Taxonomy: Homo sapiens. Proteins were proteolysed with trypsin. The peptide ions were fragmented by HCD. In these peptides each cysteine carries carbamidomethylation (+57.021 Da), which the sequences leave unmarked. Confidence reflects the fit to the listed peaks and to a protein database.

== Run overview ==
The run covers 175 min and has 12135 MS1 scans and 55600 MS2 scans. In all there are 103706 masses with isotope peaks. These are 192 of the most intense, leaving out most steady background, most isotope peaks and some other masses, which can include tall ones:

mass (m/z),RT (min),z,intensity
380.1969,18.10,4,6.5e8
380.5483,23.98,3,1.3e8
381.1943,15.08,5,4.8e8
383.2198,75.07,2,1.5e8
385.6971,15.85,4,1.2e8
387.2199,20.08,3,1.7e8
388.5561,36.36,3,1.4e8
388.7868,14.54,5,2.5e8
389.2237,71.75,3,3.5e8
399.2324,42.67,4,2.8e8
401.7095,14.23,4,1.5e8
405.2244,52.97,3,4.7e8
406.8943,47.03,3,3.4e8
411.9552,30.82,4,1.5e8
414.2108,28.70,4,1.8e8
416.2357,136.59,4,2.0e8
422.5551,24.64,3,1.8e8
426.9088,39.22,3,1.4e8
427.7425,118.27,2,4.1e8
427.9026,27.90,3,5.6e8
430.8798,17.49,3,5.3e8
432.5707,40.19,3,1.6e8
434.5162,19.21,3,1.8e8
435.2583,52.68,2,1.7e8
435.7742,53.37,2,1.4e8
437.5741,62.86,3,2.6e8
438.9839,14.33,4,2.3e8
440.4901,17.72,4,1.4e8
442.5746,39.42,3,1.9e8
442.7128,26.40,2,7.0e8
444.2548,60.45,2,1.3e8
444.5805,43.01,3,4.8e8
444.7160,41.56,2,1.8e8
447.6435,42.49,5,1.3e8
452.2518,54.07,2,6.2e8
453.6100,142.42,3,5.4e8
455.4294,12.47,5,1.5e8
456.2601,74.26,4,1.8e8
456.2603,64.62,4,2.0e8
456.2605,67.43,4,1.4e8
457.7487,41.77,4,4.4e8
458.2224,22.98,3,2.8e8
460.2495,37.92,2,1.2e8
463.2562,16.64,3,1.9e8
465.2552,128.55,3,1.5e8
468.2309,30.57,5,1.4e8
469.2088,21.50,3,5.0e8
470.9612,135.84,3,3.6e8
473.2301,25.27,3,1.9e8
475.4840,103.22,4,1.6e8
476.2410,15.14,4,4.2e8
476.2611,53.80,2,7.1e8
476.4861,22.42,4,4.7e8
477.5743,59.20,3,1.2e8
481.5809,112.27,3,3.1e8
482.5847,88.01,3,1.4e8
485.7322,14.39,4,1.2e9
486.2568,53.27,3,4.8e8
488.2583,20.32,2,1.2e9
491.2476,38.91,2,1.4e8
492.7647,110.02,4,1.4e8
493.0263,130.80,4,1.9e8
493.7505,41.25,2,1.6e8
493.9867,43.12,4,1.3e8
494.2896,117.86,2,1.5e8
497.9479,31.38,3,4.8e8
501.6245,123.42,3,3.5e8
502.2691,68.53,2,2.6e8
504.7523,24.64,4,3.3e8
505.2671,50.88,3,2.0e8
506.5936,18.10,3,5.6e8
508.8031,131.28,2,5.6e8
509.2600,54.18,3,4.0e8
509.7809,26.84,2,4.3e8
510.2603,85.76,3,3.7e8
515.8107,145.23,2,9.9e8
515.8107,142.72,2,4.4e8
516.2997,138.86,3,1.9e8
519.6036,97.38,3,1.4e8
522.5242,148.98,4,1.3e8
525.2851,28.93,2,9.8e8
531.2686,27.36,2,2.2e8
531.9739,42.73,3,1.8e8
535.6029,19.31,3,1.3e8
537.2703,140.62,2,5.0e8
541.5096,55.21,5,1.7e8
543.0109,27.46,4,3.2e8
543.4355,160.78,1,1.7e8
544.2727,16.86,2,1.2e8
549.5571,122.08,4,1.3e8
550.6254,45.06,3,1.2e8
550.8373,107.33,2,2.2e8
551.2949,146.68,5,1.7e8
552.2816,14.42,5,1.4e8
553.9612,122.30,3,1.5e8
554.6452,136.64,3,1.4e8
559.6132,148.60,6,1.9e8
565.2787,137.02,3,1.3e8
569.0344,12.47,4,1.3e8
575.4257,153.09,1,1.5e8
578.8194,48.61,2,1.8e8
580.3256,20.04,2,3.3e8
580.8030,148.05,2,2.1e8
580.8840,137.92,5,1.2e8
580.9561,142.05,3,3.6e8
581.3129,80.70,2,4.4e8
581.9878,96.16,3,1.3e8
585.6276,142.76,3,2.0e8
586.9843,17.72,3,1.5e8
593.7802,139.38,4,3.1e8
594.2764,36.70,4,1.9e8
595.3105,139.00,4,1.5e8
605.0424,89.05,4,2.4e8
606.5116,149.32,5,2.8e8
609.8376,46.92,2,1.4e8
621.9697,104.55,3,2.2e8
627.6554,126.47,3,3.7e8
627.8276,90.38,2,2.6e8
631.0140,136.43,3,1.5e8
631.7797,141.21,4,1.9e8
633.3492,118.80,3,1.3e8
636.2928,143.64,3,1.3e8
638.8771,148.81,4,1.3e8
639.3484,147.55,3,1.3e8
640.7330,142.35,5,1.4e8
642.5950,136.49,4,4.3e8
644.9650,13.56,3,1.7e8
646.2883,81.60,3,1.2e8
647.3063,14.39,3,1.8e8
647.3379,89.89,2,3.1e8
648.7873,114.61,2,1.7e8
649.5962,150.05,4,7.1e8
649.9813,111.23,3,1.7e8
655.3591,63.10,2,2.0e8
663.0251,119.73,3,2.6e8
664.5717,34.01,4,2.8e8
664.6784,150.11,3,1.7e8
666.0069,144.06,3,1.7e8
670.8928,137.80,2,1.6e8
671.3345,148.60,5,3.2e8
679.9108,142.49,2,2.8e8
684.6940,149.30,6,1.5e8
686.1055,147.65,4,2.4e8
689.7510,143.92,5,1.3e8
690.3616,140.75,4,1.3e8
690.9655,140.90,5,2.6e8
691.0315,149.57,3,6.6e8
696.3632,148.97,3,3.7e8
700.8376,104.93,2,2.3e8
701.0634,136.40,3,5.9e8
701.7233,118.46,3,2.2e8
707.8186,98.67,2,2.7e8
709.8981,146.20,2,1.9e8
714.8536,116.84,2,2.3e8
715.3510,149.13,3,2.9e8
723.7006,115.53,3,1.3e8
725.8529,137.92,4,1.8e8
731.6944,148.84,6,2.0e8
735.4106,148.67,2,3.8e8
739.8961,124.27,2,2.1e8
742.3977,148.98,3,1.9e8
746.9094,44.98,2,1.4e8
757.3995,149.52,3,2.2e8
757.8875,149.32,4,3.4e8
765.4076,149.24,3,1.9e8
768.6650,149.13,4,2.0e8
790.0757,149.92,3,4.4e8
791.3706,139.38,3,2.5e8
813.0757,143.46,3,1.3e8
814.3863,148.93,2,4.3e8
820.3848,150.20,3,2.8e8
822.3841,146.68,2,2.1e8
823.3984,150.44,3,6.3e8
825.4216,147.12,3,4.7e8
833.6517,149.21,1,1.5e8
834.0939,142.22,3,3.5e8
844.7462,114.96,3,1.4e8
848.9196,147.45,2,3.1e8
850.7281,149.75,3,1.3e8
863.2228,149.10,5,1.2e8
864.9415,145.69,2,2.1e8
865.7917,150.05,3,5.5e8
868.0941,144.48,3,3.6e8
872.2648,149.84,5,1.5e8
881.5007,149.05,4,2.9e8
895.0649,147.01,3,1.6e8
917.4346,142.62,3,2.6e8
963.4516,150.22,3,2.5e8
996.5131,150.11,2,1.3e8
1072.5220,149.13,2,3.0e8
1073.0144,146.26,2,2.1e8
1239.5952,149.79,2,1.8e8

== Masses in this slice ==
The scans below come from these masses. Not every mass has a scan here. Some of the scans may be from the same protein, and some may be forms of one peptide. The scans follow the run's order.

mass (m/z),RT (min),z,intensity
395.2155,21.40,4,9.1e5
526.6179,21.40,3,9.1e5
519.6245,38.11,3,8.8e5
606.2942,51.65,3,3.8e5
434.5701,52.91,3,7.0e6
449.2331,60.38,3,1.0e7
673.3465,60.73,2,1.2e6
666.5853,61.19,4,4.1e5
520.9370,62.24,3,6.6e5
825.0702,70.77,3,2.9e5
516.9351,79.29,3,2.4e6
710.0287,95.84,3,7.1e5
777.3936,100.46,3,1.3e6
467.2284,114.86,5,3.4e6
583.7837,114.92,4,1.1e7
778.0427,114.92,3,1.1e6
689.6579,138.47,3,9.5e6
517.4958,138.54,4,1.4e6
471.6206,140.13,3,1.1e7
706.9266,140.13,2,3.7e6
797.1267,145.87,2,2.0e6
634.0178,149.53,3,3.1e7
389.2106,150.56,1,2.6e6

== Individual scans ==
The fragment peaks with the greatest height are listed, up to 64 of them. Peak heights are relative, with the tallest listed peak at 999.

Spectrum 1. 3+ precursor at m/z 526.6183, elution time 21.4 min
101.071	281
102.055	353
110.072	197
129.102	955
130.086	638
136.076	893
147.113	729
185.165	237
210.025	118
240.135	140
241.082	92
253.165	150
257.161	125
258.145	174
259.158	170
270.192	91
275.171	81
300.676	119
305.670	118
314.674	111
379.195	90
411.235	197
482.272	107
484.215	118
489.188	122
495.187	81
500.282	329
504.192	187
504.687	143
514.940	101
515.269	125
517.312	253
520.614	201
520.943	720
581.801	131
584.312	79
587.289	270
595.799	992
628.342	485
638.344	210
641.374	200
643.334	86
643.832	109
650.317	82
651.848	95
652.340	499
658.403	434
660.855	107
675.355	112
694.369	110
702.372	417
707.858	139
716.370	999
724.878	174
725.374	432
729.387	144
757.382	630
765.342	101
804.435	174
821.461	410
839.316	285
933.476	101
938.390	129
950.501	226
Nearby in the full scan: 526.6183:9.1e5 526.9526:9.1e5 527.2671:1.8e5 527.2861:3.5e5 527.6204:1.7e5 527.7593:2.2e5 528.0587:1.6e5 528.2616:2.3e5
Fragment annotation: 716.370 = b11++, 595.799 = b9++, 129.102 = y1-H2O, 136.076 = immonium Y, 147.113 = y1, 520.943 = precursor-NH3+++, 130.086 = y1-NH3, 757.382 = b6, 652.340 = b10++, 628.342 = b5, 658.403 = y5, 821.461 = y6, 102.055 = immonium E, 500.282 = b4, 101.071 = immonium Q, 587.289 = b9-NH3++, 950.501 = y7, 520.614 = precursor-H2O+++, 641.374 = y5-NH3, 411.235 = y6++, 804.435 = y6-NH3, 258.145 = y2-NH3, 253.165 = b2-NH3, 729.387 = a6, 707.858 = b11-NH3++, 581.801 = y9-NH3++, 257.161 = y2-H2O, 305.670 = b5-H2O++, 314.674 = b5++, 643.832 = b10-NH3++, 482.272 = b4-H2O, 933.476 = y7-NH3, 270.192 = b2, 379.195 = b6++, 643.334 = b10-H2O++, 275.171 = y2
Sequence: LRETQEYNRIQK - almost certain, 99%
Source protein: Centrosome-associated protein CEP250 (CEP250, Q9BV73)

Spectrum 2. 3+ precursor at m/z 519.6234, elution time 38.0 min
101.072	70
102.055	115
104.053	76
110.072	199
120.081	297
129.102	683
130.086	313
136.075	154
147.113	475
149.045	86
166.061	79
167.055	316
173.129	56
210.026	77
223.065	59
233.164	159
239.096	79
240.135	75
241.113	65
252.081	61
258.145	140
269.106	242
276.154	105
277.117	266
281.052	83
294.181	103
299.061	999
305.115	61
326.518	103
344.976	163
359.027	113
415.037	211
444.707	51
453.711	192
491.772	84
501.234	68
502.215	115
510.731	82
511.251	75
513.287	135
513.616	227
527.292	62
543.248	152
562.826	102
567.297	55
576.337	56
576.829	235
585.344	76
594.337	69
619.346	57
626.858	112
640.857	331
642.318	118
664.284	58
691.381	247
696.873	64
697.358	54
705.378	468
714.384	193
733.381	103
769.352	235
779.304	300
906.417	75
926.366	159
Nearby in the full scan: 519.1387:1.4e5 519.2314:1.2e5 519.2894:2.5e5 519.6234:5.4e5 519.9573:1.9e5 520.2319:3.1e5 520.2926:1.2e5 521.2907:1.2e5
Fragment annotation: 129.102 = y1-H2O, 147.113 = y1, 705.378 = b12++, 640.857 = b11++, 130.086 = y1-NH3, 691.381 = y12-H2O++, 576.829 = b10++, 513.616 = precursor-NH3+++, 543.248 = b4, 258.145 = y2-H2O, 513.287 = precursor-H2O+++, 642.318 = b5, 102.055 = immonium E, 276.154 = y2, 562.826 = y10-H2O++, 491.772 = b8++, 101.072 = immonium Q, 696.873 = b12-NH3++, 527.292 = b9++
Sequence: RQEEVLARAVQEK at M+1 - almost certain, 99%
Source protein: Centrosome-associated protein CEP250 (CEP250, Q9BV73)

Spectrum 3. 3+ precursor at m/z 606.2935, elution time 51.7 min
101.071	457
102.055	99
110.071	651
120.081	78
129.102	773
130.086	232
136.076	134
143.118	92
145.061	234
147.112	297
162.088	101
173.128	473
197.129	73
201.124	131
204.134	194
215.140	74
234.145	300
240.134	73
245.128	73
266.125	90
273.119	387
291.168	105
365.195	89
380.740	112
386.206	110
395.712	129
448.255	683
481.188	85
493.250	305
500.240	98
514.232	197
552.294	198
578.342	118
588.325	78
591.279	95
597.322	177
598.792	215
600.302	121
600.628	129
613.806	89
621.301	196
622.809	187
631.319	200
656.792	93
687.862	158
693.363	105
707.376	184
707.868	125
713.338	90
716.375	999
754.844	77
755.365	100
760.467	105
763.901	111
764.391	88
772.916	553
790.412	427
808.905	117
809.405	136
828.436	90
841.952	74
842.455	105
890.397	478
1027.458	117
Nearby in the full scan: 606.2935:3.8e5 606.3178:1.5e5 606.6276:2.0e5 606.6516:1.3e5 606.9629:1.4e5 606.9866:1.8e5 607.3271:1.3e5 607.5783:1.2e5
Fragment annotation: 129.102 = y1-H2O, 110.071 = immonium H, 890.397 = b8, 790.412 = y8, 147.112 = y1, 130.086 = y1-NH3, 598.792 = y12++, 514.232 = b9++, 621.301 = b5, 204.134 = y2, 395.712 = y8++, 600.628 = precursor-NH3+++, 1027.458 = b9, 693.363 = y7, 291.168 = y3, 102.055 = immonium E, 591.279 = b11++, 656.792 = b12++, 713.338 = b13++, 120.081 = immonium F, 754.844 = b14-H2O++
Sequence: RTFSEPGDHPGMLTSGK - almost certain, 99%
Source protein: Uridine-cytidine kinase 1 (UCK1, Q9HA47)

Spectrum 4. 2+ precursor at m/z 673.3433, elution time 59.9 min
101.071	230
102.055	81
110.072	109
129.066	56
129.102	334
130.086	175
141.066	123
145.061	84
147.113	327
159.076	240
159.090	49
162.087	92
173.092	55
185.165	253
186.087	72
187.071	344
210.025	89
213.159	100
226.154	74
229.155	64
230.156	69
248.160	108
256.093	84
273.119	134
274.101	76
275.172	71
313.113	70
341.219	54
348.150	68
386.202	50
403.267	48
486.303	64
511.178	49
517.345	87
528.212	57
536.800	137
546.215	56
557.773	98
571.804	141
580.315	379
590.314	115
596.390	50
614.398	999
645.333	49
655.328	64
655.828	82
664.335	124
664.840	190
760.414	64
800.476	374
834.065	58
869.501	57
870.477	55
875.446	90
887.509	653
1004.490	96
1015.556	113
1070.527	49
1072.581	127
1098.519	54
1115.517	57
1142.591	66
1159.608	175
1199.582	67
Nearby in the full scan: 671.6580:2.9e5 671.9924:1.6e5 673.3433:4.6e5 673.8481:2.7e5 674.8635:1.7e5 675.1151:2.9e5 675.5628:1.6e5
Fragment annotation: 614.398 = y5, 887.509 = y7, 580.315 = y10++, 800.476 = y6, 187.071 = b2, 129.102 = y1-H2O, 147.113 = y1, 159.076 = a2, 101.071 = immonium Q, 664.840 = precursor-H2O++ isotope, 130.086 = y1-NH3, 571.804 = y10-NH3++, 536.800 = y9++, 273.119 = int(SGQ), 1072.581 = y9, 664.335 = precursor-H2O++, 248.160 = y2, 517.345 = y4, 256.093 = b3-H2O, 145.061 = int(SG), 102.055 = immonium E, 274.101 = b3, 186.087 = int(GQ), 313.113 = b4-H2O, 1199.582 = b11, 1142.591 = y10-NH3, 869.501 = y7-H2O, 546.215 = b6, 870.477 = y7-NH3, 596.390 = y5-H2O, 159.090 = immonium W
Sequence: GESGQSWPRLTK - almost certain, 99%
Source protein: Prostaglandin E synthase 3 (PTGES3, Q15185)

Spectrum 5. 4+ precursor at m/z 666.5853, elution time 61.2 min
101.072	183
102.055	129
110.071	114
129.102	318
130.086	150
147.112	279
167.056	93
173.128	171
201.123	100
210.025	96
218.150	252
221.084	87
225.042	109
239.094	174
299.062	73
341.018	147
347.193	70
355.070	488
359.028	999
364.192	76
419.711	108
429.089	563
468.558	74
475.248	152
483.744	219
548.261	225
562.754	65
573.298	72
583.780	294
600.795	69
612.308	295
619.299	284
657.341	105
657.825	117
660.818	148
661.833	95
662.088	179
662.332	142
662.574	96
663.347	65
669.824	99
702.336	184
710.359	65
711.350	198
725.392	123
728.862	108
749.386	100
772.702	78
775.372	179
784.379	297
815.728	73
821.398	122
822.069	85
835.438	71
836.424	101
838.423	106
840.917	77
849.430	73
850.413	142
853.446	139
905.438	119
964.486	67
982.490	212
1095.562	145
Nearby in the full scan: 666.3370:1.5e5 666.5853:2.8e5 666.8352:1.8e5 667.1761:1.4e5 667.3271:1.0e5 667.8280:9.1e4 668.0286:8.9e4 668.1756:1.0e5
Fragment annotation: 129.102 = y1-H2O, 784.379 = b14++, 612.308 = y5, 583.780 = b10++, 619.299 = b11++, 147.112 = y1, 218.150 = y2, 548.261 = b9++, 483.744 = b8++, 982.490 = y8, 711.350 = b13-H2O++, 101.072 = immonium Q, 662.088 = precursor-H2O++++ isotope, 775.372 = b14-H2O++, 173.128 = a2, 475.248 = y4, 130.086 = y1-NH3, 660.818 = b12-H2O++, 662.332 = precursor-H2O++++ 2nd isotope, 850.413 = y22+++, 853.446 = y7, 102.055 = immonium E, 725.392 = y6, 821.398 = y21+++, 905.438 = b16++, 110.071 = immonium H, 419.711 = b7++, 838.423 = b7, 836.424 = y7-NH3, 749.386 = y19+++, 201.123 = b2, 669.824 = b12++, 661.833 = precursor-H2O++++, 840.917 = b15++, 815.728 = b21+++, 573.298 = b5, 835.438 = y7-H2O, 347.193 = y3, 964.486 = y8-H2O, 710.359 = b6
Sequence: LSESRHQQEAATTQLEQLHQEAK at M+1 - almost certain, 99%
Source protein: Centrosome-associated protein CEP250 (CEP250, Q9BV73)

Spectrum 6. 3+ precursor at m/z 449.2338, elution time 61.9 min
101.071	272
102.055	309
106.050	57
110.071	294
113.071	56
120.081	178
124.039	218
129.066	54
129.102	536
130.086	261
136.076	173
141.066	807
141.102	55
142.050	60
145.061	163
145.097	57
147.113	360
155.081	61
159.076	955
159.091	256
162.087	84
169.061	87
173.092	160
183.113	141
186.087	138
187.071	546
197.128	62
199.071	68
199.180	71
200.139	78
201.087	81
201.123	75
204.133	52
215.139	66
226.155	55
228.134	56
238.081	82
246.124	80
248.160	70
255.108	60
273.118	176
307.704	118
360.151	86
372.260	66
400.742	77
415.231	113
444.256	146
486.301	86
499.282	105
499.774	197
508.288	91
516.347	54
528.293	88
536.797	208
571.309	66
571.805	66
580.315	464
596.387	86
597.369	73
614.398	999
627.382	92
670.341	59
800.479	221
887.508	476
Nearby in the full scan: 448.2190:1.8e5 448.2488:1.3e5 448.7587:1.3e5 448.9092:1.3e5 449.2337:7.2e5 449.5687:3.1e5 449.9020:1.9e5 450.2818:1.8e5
The same neutral mass as scan 4, in a different charge state, but 2 min later. The peaks in common include scan 4's b2, y1, y2, y5, y6, y7, y9++ and y10++.
Fragment annotation: 614.398 = y5, 159.076 = a2, 187.071 = b2, 129.102 = y1-H2O, 887.508 = y7, 580.315 = y10++, 147.113 = y1, 102.055 = immonium E, 101.071 = immonium Q, 130.086 = y1-NH3, 159.091 = immonium W, 800.479 = y6, 536.797 = y9++, 499.774 = y8-NH3++, 273.118 = int(SGQ), 145.061 = int(SG), 444.256 = y7++, 186.087 = int(GQ), 307.704 = y5++, 499.282 = y8-H2O++, 508.288 = y8++, 169.061 = b2-H2O, 596.387 = y5-H2O, 360.151 = int(SGQS), 400.742 = y6++, 597.369 = y5-NH3, 248.160 = y2, 571.805 = y10-NH3++, 215.139 = int(LT), 571.309 = y10-H2O++, 197.128 = int(LT-H2O), 255.108 = int(SGQ-H2O)
Sequence: GESGQSWPRLTK - almost certain, 99%
Source protein: Prostaglandin E synthase 3 (PTGES3, Q15185)

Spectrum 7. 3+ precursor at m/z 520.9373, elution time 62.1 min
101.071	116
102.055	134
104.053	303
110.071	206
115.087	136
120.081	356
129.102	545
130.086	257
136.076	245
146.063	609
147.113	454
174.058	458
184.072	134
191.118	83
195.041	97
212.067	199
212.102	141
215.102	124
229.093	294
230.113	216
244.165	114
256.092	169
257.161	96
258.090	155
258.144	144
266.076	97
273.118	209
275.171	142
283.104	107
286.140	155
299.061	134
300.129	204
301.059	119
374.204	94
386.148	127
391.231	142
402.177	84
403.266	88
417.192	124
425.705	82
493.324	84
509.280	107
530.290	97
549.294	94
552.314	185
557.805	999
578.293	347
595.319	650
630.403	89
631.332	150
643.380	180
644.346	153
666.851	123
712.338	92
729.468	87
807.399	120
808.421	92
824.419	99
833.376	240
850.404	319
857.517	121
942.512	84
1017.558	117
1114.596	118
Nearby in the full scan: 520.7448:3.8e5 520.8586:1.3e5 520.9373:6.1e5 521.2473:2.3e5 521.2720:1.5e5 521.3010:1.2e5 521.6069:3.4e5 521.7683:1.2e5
Fragment annotation: 557.805 = y9++, 129.102 = y1-H2O, 147.113 = y1, 120.081 = immonium F, 229.093 = b2, 130.086 = y1-NH3, 300.129 = b3, 212.067 = b2-NH3, 631.332 = y10++, 258.144 = y2-NH3, 275.171 = y2, 386.148 = int(PCQ), 666.851 = y11++, 857.517 = y7, 1114.596 = y9, 1017.558 = y8, 101.071 = immonium Q, 283.104 = b3-NH3, 509.280 = y8++, 257.161 = y2-H2O, 549.294 = y9-NH3++, 630.403 = y5, 403.266 = y3, 729.468 = y6
Sequence: NNAFPCQVNIKQK - almost certain, 99%
Source protein: Anillin (ANLN, Q9NQW6)

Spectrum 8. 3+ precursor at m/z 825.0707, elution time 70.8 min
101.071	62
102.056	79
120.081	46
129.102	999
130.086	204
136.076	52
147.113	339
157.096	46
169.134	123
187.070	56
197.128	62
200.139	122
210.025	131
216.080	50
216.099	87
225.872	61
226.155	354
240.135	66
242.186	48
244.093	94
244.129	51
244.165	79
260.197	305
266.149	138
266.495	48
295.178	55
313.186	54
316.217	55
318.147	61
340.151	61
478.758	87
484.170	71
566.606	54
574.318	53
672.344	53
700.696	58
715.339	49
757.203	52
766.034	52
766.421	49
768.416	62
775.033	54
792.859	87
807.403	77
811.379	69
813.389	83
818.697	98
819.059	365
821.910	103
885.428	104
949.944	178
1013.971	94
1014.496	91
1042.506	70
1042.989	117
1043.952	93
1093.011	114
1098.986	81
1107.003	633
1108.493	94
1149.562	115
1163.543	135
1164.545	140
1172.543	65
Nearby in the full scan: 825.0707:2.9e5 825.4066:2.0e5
Fragment annotation: 129.102 = y1-H2O, 1107.003 = b19++, 819.059 = precursor-NH3+++, 147.113 = y1, 260.197 = y2, 130.086 = y1-NH3, 949.944 = b16++, 1163.543 = b20++, 885.428 = b15++, 244.093 = b2, 1013.971 = b17++, 216.099 = a2, 102.056 = immonium E, 101.071 = immonium Q, 700.696 = y18+++, 313.186 = int(QAL), 574.318 = y5, 242.186 = y2-H2O
Sequence: NEEVESERERAQALQEQGELK at M+1 - highly likely, 90%
Source protein: Centrosome-associated protein CEP250 (CEP250, Q9BV73)

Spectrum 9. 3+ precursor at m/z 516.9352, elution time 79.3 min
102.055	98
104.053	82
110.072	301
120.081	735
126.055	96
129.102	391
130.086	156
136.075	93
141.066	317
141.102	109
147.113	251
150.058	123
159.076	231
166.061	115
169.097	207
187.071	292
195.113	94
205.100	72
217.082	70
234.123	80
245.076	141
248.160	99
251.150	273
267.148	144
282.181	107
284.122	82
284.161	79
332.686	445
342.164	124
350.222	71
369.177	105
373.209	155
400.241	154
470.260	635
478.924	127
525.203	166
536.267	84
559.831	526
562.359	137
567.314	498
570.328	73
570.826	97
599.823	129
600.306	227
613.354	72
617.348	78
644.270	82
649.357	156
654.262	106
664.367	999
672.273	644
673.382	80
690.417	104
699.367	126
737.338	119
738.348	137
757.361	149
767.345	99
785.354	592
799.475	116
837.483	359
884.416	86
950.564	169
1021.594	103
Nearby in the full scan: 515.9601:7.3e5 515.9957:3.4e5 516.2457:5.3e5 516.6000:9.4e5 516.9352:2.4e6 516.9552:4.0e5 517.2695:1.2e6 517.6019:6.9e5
Fragment annotation: 120.081 = immonium F, 559.831 = y10++, 129.102 = y1-H2O, 837.483 = y7, 187.071 = b2, 147.113 = y1, 159.076 = a2, 950.564 = y8, 130.086 = y1-NH3, 562.359 = y5, 282.181 = int(PAL), 690.417 = y6, 1021.594 = y9, 248.160 = y2, 102.055 = immonium E, 284.122 = int(DPA), 673.382 = y6-NH3, 617.348 = y11++
Sequence: ADEDPALFQSVKTK - almost certain, 99%
Source protein: Phosphatidylinositol transfer protein beta isoform (PITPNB, P48739)

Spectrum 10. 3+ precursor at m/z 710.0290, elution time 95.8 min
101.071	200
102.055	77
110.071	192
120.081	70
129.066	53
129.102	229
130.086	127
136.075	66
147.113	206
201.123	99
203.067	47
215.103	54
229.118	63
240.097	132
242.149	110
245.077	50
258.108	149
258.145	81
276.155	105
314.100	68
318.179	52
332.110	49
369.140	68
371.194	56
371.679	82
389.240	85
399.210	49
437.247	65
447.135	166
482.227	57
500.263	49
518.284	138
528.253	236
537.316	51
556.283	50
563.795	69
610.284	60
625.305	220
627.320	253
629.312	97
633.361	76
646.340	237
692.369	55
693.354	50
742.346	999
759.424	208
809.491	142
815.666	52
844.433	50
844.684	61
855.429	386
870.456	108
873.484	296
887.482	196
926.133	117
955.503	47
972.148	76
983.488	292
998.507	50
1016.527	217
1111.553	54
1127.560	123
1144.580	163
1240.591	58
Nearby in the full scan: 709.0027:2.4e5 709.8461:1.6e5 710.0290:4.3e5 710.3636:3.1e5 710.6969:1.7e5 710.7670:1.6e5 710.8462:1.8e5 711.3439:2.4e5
Fragment annotation: 742.346 = b6, 855.429 = b7, 983.488 = b8, 627.320 = b5, 646.340 = y5, 528.253 = b4, 129.102 = y1-H2O, 1016.527 = y8, 759.424 = y6, 147.113 = y1, 101.071 = immonium Q, 887.482 = y7, 1144.580 = y9, 258.108 = int(QE), 518.284 = y4, 240.097 = int(QE-H2O), 130.086 = y1-NH3, 1127.560 = y9-NH3, 242.149 = int(LQ), 870.456 = y7-NH3, 276.155 = y2, 201.123 = int(EV-CO), 629.312 = y5-NH3, 389.240 = y3, 371.679 = b6++, 258.145 = y2-H2O, 102.055 = immonium E, 563.795 = y9-H2O++, 229.118 = int(EV), 1240.591 = b10, 371.194 = int(EQI), 215.103 = int(VD), 1111.553 = b9, 556.283 = b9++, 998.507 = y8-H2O, 399.210 = b3
Sequence: RNQEVDLQQEQIQELEK at M+1 - almost certain, 99%
Source protein: Centrosome-associated protein CEP250 (CEP250, Q9BV73)

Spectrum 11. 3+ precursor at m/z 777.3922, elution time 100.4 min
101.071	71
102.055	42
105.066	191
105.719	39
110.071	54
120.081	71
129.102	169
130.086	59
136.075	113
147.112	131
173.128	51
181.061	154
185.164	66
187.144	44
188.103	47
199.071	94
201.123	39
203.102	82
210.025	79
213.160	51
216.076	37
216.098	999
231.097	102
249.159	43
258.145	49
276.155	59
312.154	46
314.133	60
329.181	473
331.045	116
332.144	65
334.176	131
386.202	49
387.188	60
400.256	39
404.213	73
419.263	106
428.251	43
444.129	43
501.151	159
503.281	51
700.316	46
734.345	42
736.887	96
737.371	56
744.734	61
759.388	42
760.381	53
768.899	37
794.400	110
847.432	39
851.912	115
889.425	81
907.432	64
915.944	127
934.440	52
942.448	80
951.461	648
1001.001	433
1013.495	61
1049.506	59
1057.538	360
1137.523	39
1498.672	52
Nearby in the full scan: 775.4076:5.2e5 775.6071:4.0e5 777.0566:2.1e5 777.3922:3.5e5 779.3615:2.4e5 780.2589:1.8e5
Fragment annotation: 216.098 = b2, 951.461 = y16++, 329.181 = b3, 1001.001 = y17++, 1057.538 = y18++, 129.102 = y1-H2O, 147.112 = y1, 915.944 = y15++, 851.912 = y14++, 794.400 = y13++, 736.887 = y12++, 199.071 = b2-NH3, 889.425 = y7, 942.448 = y16-H2O++, 404.213 = y3, 101.071 = immonium Q, 185.164 = int(LV-CO), 907.432 = y15-NH3++, 387.188 = y3-NH3, 130.086 = y1-NH3, 276.155 = y2, 760.381 = y6, 213.160 = int(LV), 503.281 = y4, 258.145 = y2-H2O, 386.202 = y3-H2O, 188.103 = a2, 312.154 = b3-NH3, 428.251 = b4, 102.055 = immonium E, 400.256 = a4
Sequence: SQLVAQDDSQRLVEQEVQEK at M+1 - almost certain, 99%
Source protein: Centrosome-associated protein CEP250 (CEP250, Q9BV73)

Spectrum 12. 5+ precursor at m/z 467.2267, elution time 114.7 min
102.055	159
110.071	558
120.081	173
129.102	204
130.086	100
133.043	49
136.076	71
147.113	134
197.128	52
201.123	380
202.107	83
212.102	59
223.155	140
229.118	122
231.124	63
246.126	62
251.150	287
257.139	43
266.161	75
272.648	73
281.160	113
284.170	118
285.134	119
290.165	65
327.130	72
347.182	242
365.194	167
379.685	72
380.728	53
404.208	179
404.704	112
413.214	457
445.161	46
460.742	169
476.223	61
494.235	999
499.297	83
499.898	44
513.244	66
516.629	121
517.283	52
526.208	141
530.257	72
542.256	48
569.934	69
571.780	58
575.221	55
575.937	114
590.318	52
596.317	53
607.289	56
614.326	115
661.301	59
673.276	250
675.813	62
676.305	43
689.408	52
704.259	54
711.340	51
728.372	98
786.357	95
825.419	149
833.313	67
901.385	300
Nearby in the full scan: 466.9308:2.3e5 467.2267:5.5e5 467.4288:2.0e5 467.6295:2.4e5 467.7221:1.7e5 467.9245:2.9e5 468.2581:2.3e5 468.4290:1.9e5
Fragment annotation: 494.235 = b4, 110.071 = immonium H, 413.214 = y7++, 201.123 = int(ID-CO), 251.150 = b2, 347.182 = b3-H2O, 129.102 = y1-H2O, 404.208 = y7-H2O++, 120.081 = immonium F, 365.194 = b3, 102.055 = immonium E, 825.419 = y7, 526.208 = int(HCID), 223.155 = a2, 147.113 = y1, 229.118 = int(ID), 285.134 = int(FH), 284.170 = y2, 614.326 = y5, 575.937 = y14+++, 404.704 = y7-NH3++, 130.086 = y1-NH3, 728.372 = y6, 499.297 = y4, 266.161 = y2-H2O, 327.130 = int(DPN), 513.244 = int(DLFH), 675.813 = y11++, 476.223 = b4-H2O, 212.102 = int(PN), 607.289 = y10++, 596.317 = y5-H2O, 711.340 = y6-NH3, 133.043 = immonium C(cam), 542.256 = int(PNDSK), 445.161 = int(FHC), 499.898 = y12+++, 257.139 = int(FH-CO)
Sequence: HLNEIDLFHCIDPNDSKHK - almost certain, 99%
Source protein: Prostaglandin E synthase 3 (PTGES3, Q15185)

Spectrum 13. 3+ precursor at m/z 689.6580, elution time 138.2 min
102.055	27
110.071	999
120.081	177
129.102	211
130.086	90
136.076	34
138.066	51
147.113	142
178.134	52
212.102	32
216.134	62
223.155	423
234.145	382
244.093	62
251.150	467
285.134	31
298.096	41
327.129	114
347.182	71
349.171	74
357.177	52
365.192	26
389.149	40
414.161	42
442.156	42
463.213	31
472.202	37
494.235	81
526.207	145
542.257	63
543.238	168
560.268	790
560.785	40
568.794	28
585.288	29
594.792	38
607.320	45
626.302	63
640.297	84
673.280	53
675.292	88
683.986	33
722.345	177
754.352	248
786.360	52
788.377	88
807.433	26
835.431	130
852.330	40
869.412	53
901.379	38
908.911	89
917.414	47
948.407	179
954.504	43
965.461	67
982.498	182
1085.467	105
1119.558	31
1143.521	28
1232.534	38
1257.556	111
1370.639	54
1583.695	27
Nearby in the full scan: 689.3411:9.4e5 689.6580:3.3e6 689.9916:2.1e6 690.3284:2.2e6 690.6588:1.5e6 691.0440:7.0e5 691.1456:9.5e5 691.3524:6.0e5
Compared with scan 12, this peptide measures about 265.14 Da lighter. Shared peaks include scan 12's b2, b3, b4 and y1. Shifted by that mass, divided by the ion's charge: that scan's y5 to 349.171 (y3 here), y7 to 560.268 (y5 here), y11++ to 543.238 (y9++ here).
Fragment annotation: 110.071 = immonium H, 560.268 = y5, 251.150 = b2, 223.155 = a2, 234.145 = y2, 754.352 = b12++, 129.102 = y1-H2O, 982.498 = b8, 948.407 = y8, 722.345 = b6, 120.081 = immonium F, 543.238 = y9++, 526.207 = int(HCID), 147.113 = y1, 835.431 = b7, 327.129 = int(DPN), 1085.467 = y9, 130.086 = y1-NH3, 908.911 = y15++, 675.292 = y6, 788.377 = y7, 640.297 = b10++, 494.235 = b4, 349.171 = y3, 347.182 = b3-H2O, 965.461 = y16++, 542.257 = y5-H2O, 244.093 = int(NE), 216.134 = y2-H2O, 357.177 = int(LNE), 917.414 = b15++, 607.320 = b5, 954.504 = a8, 414.161 = int(PNDS), 442.156 = int(DPND), 298.096 = int(HC), 389.149 = int(CID), 1232.534 = y10, 472.202 = int(NEID), 683.986 = precursor-NH3+++, 212.102 = int(PN), 285.134 = int(FH), 1119.558 = b9, 463.213 = y4, 102.055 = immonium E, 365.192 = b3, 807.433 = a7
Sequence: HLNEIDLFHCIDPNDSK - almost certain, 99%
Source protein: Prostaglandin E synthase 3 (PTGES3, Q15185)

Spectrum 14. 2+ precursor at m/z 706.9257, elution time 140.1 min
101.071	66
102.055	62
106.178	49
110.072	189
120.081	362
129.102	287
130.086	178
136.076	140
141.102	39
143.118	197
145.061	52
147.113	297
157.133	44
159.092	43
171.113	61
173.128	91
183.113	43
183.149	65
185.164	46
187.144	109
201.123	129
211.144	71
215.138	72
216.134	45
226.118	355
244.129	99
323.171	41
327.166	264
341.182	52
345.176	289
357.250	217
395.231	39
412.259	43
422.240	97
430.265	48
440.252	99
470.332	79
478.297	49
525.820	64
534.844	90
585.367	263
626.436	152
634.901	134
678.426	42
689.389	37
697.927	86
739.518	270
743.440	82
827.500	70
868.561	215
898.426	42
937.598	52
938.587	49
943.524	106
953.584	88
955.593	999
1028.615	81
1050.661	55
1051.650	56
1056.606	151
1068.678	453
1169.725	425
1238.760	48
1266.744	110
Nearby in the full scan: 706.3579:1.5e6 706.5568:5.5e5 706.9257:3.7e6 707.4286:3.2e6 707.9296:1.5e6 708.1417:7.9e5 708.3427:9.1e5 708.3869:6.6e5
Fragment annotation: 955.593 = y8, 1068.678 = y9, 1169.725 = y10, 226.118 = b3-H2O, 147.113 = y1, 345.176 = b4, 129.102 = y1-H2O, 739.518 = y6, 327.166 = b4-H2O, 585.367 = y10++, 357.250 = y3, 868.561 = y7, 130.086 = y1-NH3, 626.436 = y5, 1056.606 = b10, 634.901 = y11++, 201.123 = int(VT), 1266.744 = b12, 187.144 = int(TL-CO), 943.524 = b9, 440.252 = b5-H2O, 244.129 = b3, 173.128 = int(VT-CO), 534.844 = y9++, 697.927 = precursor-H2O++, 1028.615 = a10, 470.332 = y4, 215.138 = int(TL), 211.144 = int(LP), 183.149 = int(LP-CO), 102.055 = immonium E, 1051.650 = y9-NH3, 1050.661 = y9-H2O, 145.061 = b2, 478.297 = y8++, 216.134 = a3, 183.113 = int(VT-H2O)
Sequence: GSVTLSEIRLPLK - almost certain, 99%
Source protein: Anillin (ANLN, Q9NQW6)

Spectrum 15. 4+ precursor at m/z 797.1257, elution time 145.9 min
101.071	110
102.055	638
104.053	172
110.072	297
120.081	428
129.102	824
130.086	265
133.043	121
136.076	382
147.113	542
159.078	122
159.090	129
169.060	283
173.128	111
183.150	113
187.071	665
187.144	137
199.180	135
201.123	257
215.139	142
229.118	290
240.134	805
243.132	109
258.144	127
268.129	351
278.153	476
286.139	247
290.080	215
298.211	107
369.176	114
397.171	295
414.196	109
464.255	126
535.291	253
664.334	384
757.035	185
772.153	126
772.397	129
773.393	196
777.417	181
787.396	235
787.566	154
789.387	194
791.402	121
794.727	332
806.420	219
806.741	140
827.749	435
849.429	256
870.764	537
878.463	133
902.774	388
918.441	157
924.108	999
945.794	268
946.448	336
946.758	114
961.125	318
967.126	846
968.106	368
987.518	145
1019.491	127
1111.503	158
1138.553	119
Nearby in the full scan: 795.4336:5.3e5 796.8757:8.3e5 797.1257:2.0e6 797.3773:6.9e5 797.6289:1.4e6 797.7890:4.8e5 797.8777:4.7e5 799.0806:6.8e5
Fragment annotation: 924.108 = y23+++, 967.126 = y24+++, 129.102 = y1-H2O, 187.071 = b2, 102.055 = a1, 147.113 = y1, 870.764 = y22+++, 278.153 = y2, 827.749 = y21+++, 664.334 = y6, 268.129 = b3-H2O, 794.727 = y20+++, 397.171 = b4-H2O, 229.118 = int(VE), 169.060 = b2-H2O, 130.086 = y1-NH3, 201.123 = int(VE-CO), 535.291 = y5, 286.139 = b3, 290.080 = int(EC), 757.035 = y19+++, 777.417 = y7, 104.053 = immonium M, 215.139 = int(TI), 187.144 = int(TI-CO), 878.463 = y8, 258.144 = a3, 464.255 = y4, 159.078 = a2, 133.043 = immonium C(cam), 1138.553 = y10, 243.132 = int(IE)
Sequence: EGVECEVINM(ox)RTIRPMDMETIEASVMK at M+1 - less likely, 35% / EGVECEVINMRTIRPM(ox)DMETIEASVMK at M+1 - less likely, 30% / EGVECEVINMRTIRPMDM(ox)ETIEASVMK at M+1 - less likely, 15% / EGVECEVINMRTIRP(ox)MDMETIEASVMK at M+1 - less likely, 10%
The fragments leave the site open.
Source protein: Pyruvate dehydrogenase E1 component subunit beta, mitochondrial (PDHB, P11177)

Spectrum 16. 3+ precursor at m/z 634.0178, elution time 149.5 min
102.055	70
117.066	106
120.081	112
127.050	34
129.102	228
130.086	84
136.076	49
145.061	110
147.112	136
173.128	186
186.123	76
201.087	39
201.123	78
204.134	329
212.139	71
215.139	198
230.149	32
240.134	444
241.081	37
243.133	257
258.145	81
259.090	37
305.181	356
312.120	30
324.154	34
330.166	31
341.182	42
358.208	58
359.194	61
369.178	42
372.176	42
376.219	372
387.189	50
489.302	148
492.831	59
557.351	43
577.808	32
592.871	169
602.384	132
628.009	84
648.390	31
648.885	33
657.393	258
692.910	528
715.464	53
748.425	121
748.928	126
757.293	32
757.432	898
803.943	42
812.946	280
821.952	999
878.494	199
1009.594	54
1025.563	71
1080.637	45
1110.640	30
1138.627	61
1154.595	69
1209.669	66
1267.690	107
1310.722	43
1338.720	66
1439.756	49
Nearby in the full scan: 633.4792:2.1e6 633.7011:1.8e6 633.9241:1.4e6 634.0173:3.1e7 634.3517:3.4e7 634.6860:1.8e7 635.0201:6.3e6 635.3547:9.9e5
Fragment annotation: 821.952 = y15++, 757.432 = y14++, 692.910 = y13++, 240.134 = b3-H2O, 376.219 = y4, 305.181 = y3, 204.134 = y2, 812.946 = y15-H2O++, 657.393 = y12++, 243.133 = int(LE), 129.102 = y1-H2O, 878.494 = y16++, 215.139 = int(LE-CO), 173.128 = int(SL-CO), 592.871 = y11++, 489.302 = y5, 147.112 = y1, 602.384 = y6, 748.928 = y14-H2O++ isotope, 748.425 = y14-H2O++, 145.061 = b2, 117.066 = a2, 130.086 = y1-NH3, 628.009 = precursor-H2O+++, 258.145 = b3, 201.123 = int(SL), 186.123 = y2-H2O, 102.055 = immonium E, 359.194 = y4-NH3, 492.831 = y9++, 358.208 = y4-H2O, 715.464 = y7, 387.189 = b4, 557.351 = y10++, 369.178 = b4-H2O, 372.176 = int(LEE), 201.087 = int(EA), 241.081 = int(EE-H2O), 259.090 = int(EE), 127.050 = b2-H2O, 648.885 = y12-NH3++, 230.149 = a3, 330.166 = int(SLE), 648.390 = y12-H2O++
Sequence: GSLEEAEAERLLLIATGK - almost certain, 99%
Source protein: Anillin (ANLN, Q9NQW6)

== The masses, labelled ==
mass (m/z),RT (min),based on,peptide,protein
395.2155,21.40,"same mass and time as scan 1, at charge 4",LRETQEYNRIQK,CEP250
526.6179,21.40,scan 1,LRETQEYNRIQK,CEP250
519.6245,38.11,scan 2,RQEEVLARAVQEK at M+1,CEP250
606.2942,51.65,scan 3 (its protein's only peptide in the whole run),RTFSEPGDHPGMLTSGK,UCK1 (rests on one peptide)
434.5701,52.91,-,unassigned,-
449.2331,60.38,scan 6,GESGQSWPRLTK,PTGES3
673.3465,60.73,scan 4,GESGQSWPRLTK,PTGES3
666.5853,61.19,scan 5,LSESRHQQEAATTQLEQLHQEAK at M+1,CEP250
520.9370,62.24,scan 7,NNAFPCQVNIKQK,ANLN
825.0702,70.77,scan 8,NEEVESERERAQALQEQGELK at M+1,CEP250
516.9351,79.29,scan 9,ADEDPALFQSVKTK,PITPNB
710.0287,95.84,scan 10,RNQEVDLQQEQIQELEK at M+1,CEP250
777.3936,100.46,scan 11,SQLVAQDDSQRLVEQEVQEK at M+1,CEP250
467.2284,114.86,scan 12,HLNEIDLFHCIDPNDSKHK,PTGES3
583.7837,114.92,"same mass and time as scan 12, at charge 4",HLNEIDLFHCIDPNDSKHK,PTGES3
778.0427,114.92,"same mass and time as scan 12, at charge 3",HLNEIDLFHCIDPNDSKHK,PTGES3
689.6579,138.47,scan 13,HLNEIDLFHCIDPNDSK,PTGES3
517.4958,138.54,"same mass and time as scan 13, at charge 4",HLNEIDLFHCIDPNDSK,PTGES3
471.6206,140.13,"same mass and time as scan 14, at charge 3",GSVTLSEIRLPLK,ANLN
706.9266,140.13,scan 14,GSVTLSEIRLPLK,ANLN
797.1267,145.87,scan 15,EGVECEVINM(ox)RTIRPMDMETIEASVMK at M+1 (site uncertain),PDHB
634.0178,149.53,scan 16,GSLEEAEAERLLLIATGK,ANLN
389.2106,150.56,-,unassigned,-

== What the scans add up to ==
- Scans 1, 2, 5, 8, 10 and 11: 6 peptides of Centrosome-associated protein CEP250 (CEP250, Q9BV73). These scans cover residues 696-731, 1017-1048, 1392-1412 and 1468-1484 of its 2442 residues.
- Scans 4, 6, 12 and 13: 3 peptides of Prostaglandin E synthase 3 (PTGES3, Q15185). These scans cover residues 49-67 and 80-91 of its 160 residues.
- Scans 7, 14 and 16: 3 peptides of Anillin (ANLN, Q9NQW6). These scans cover residues 707-719, 752-769 and 802-814 of its 1124 residues.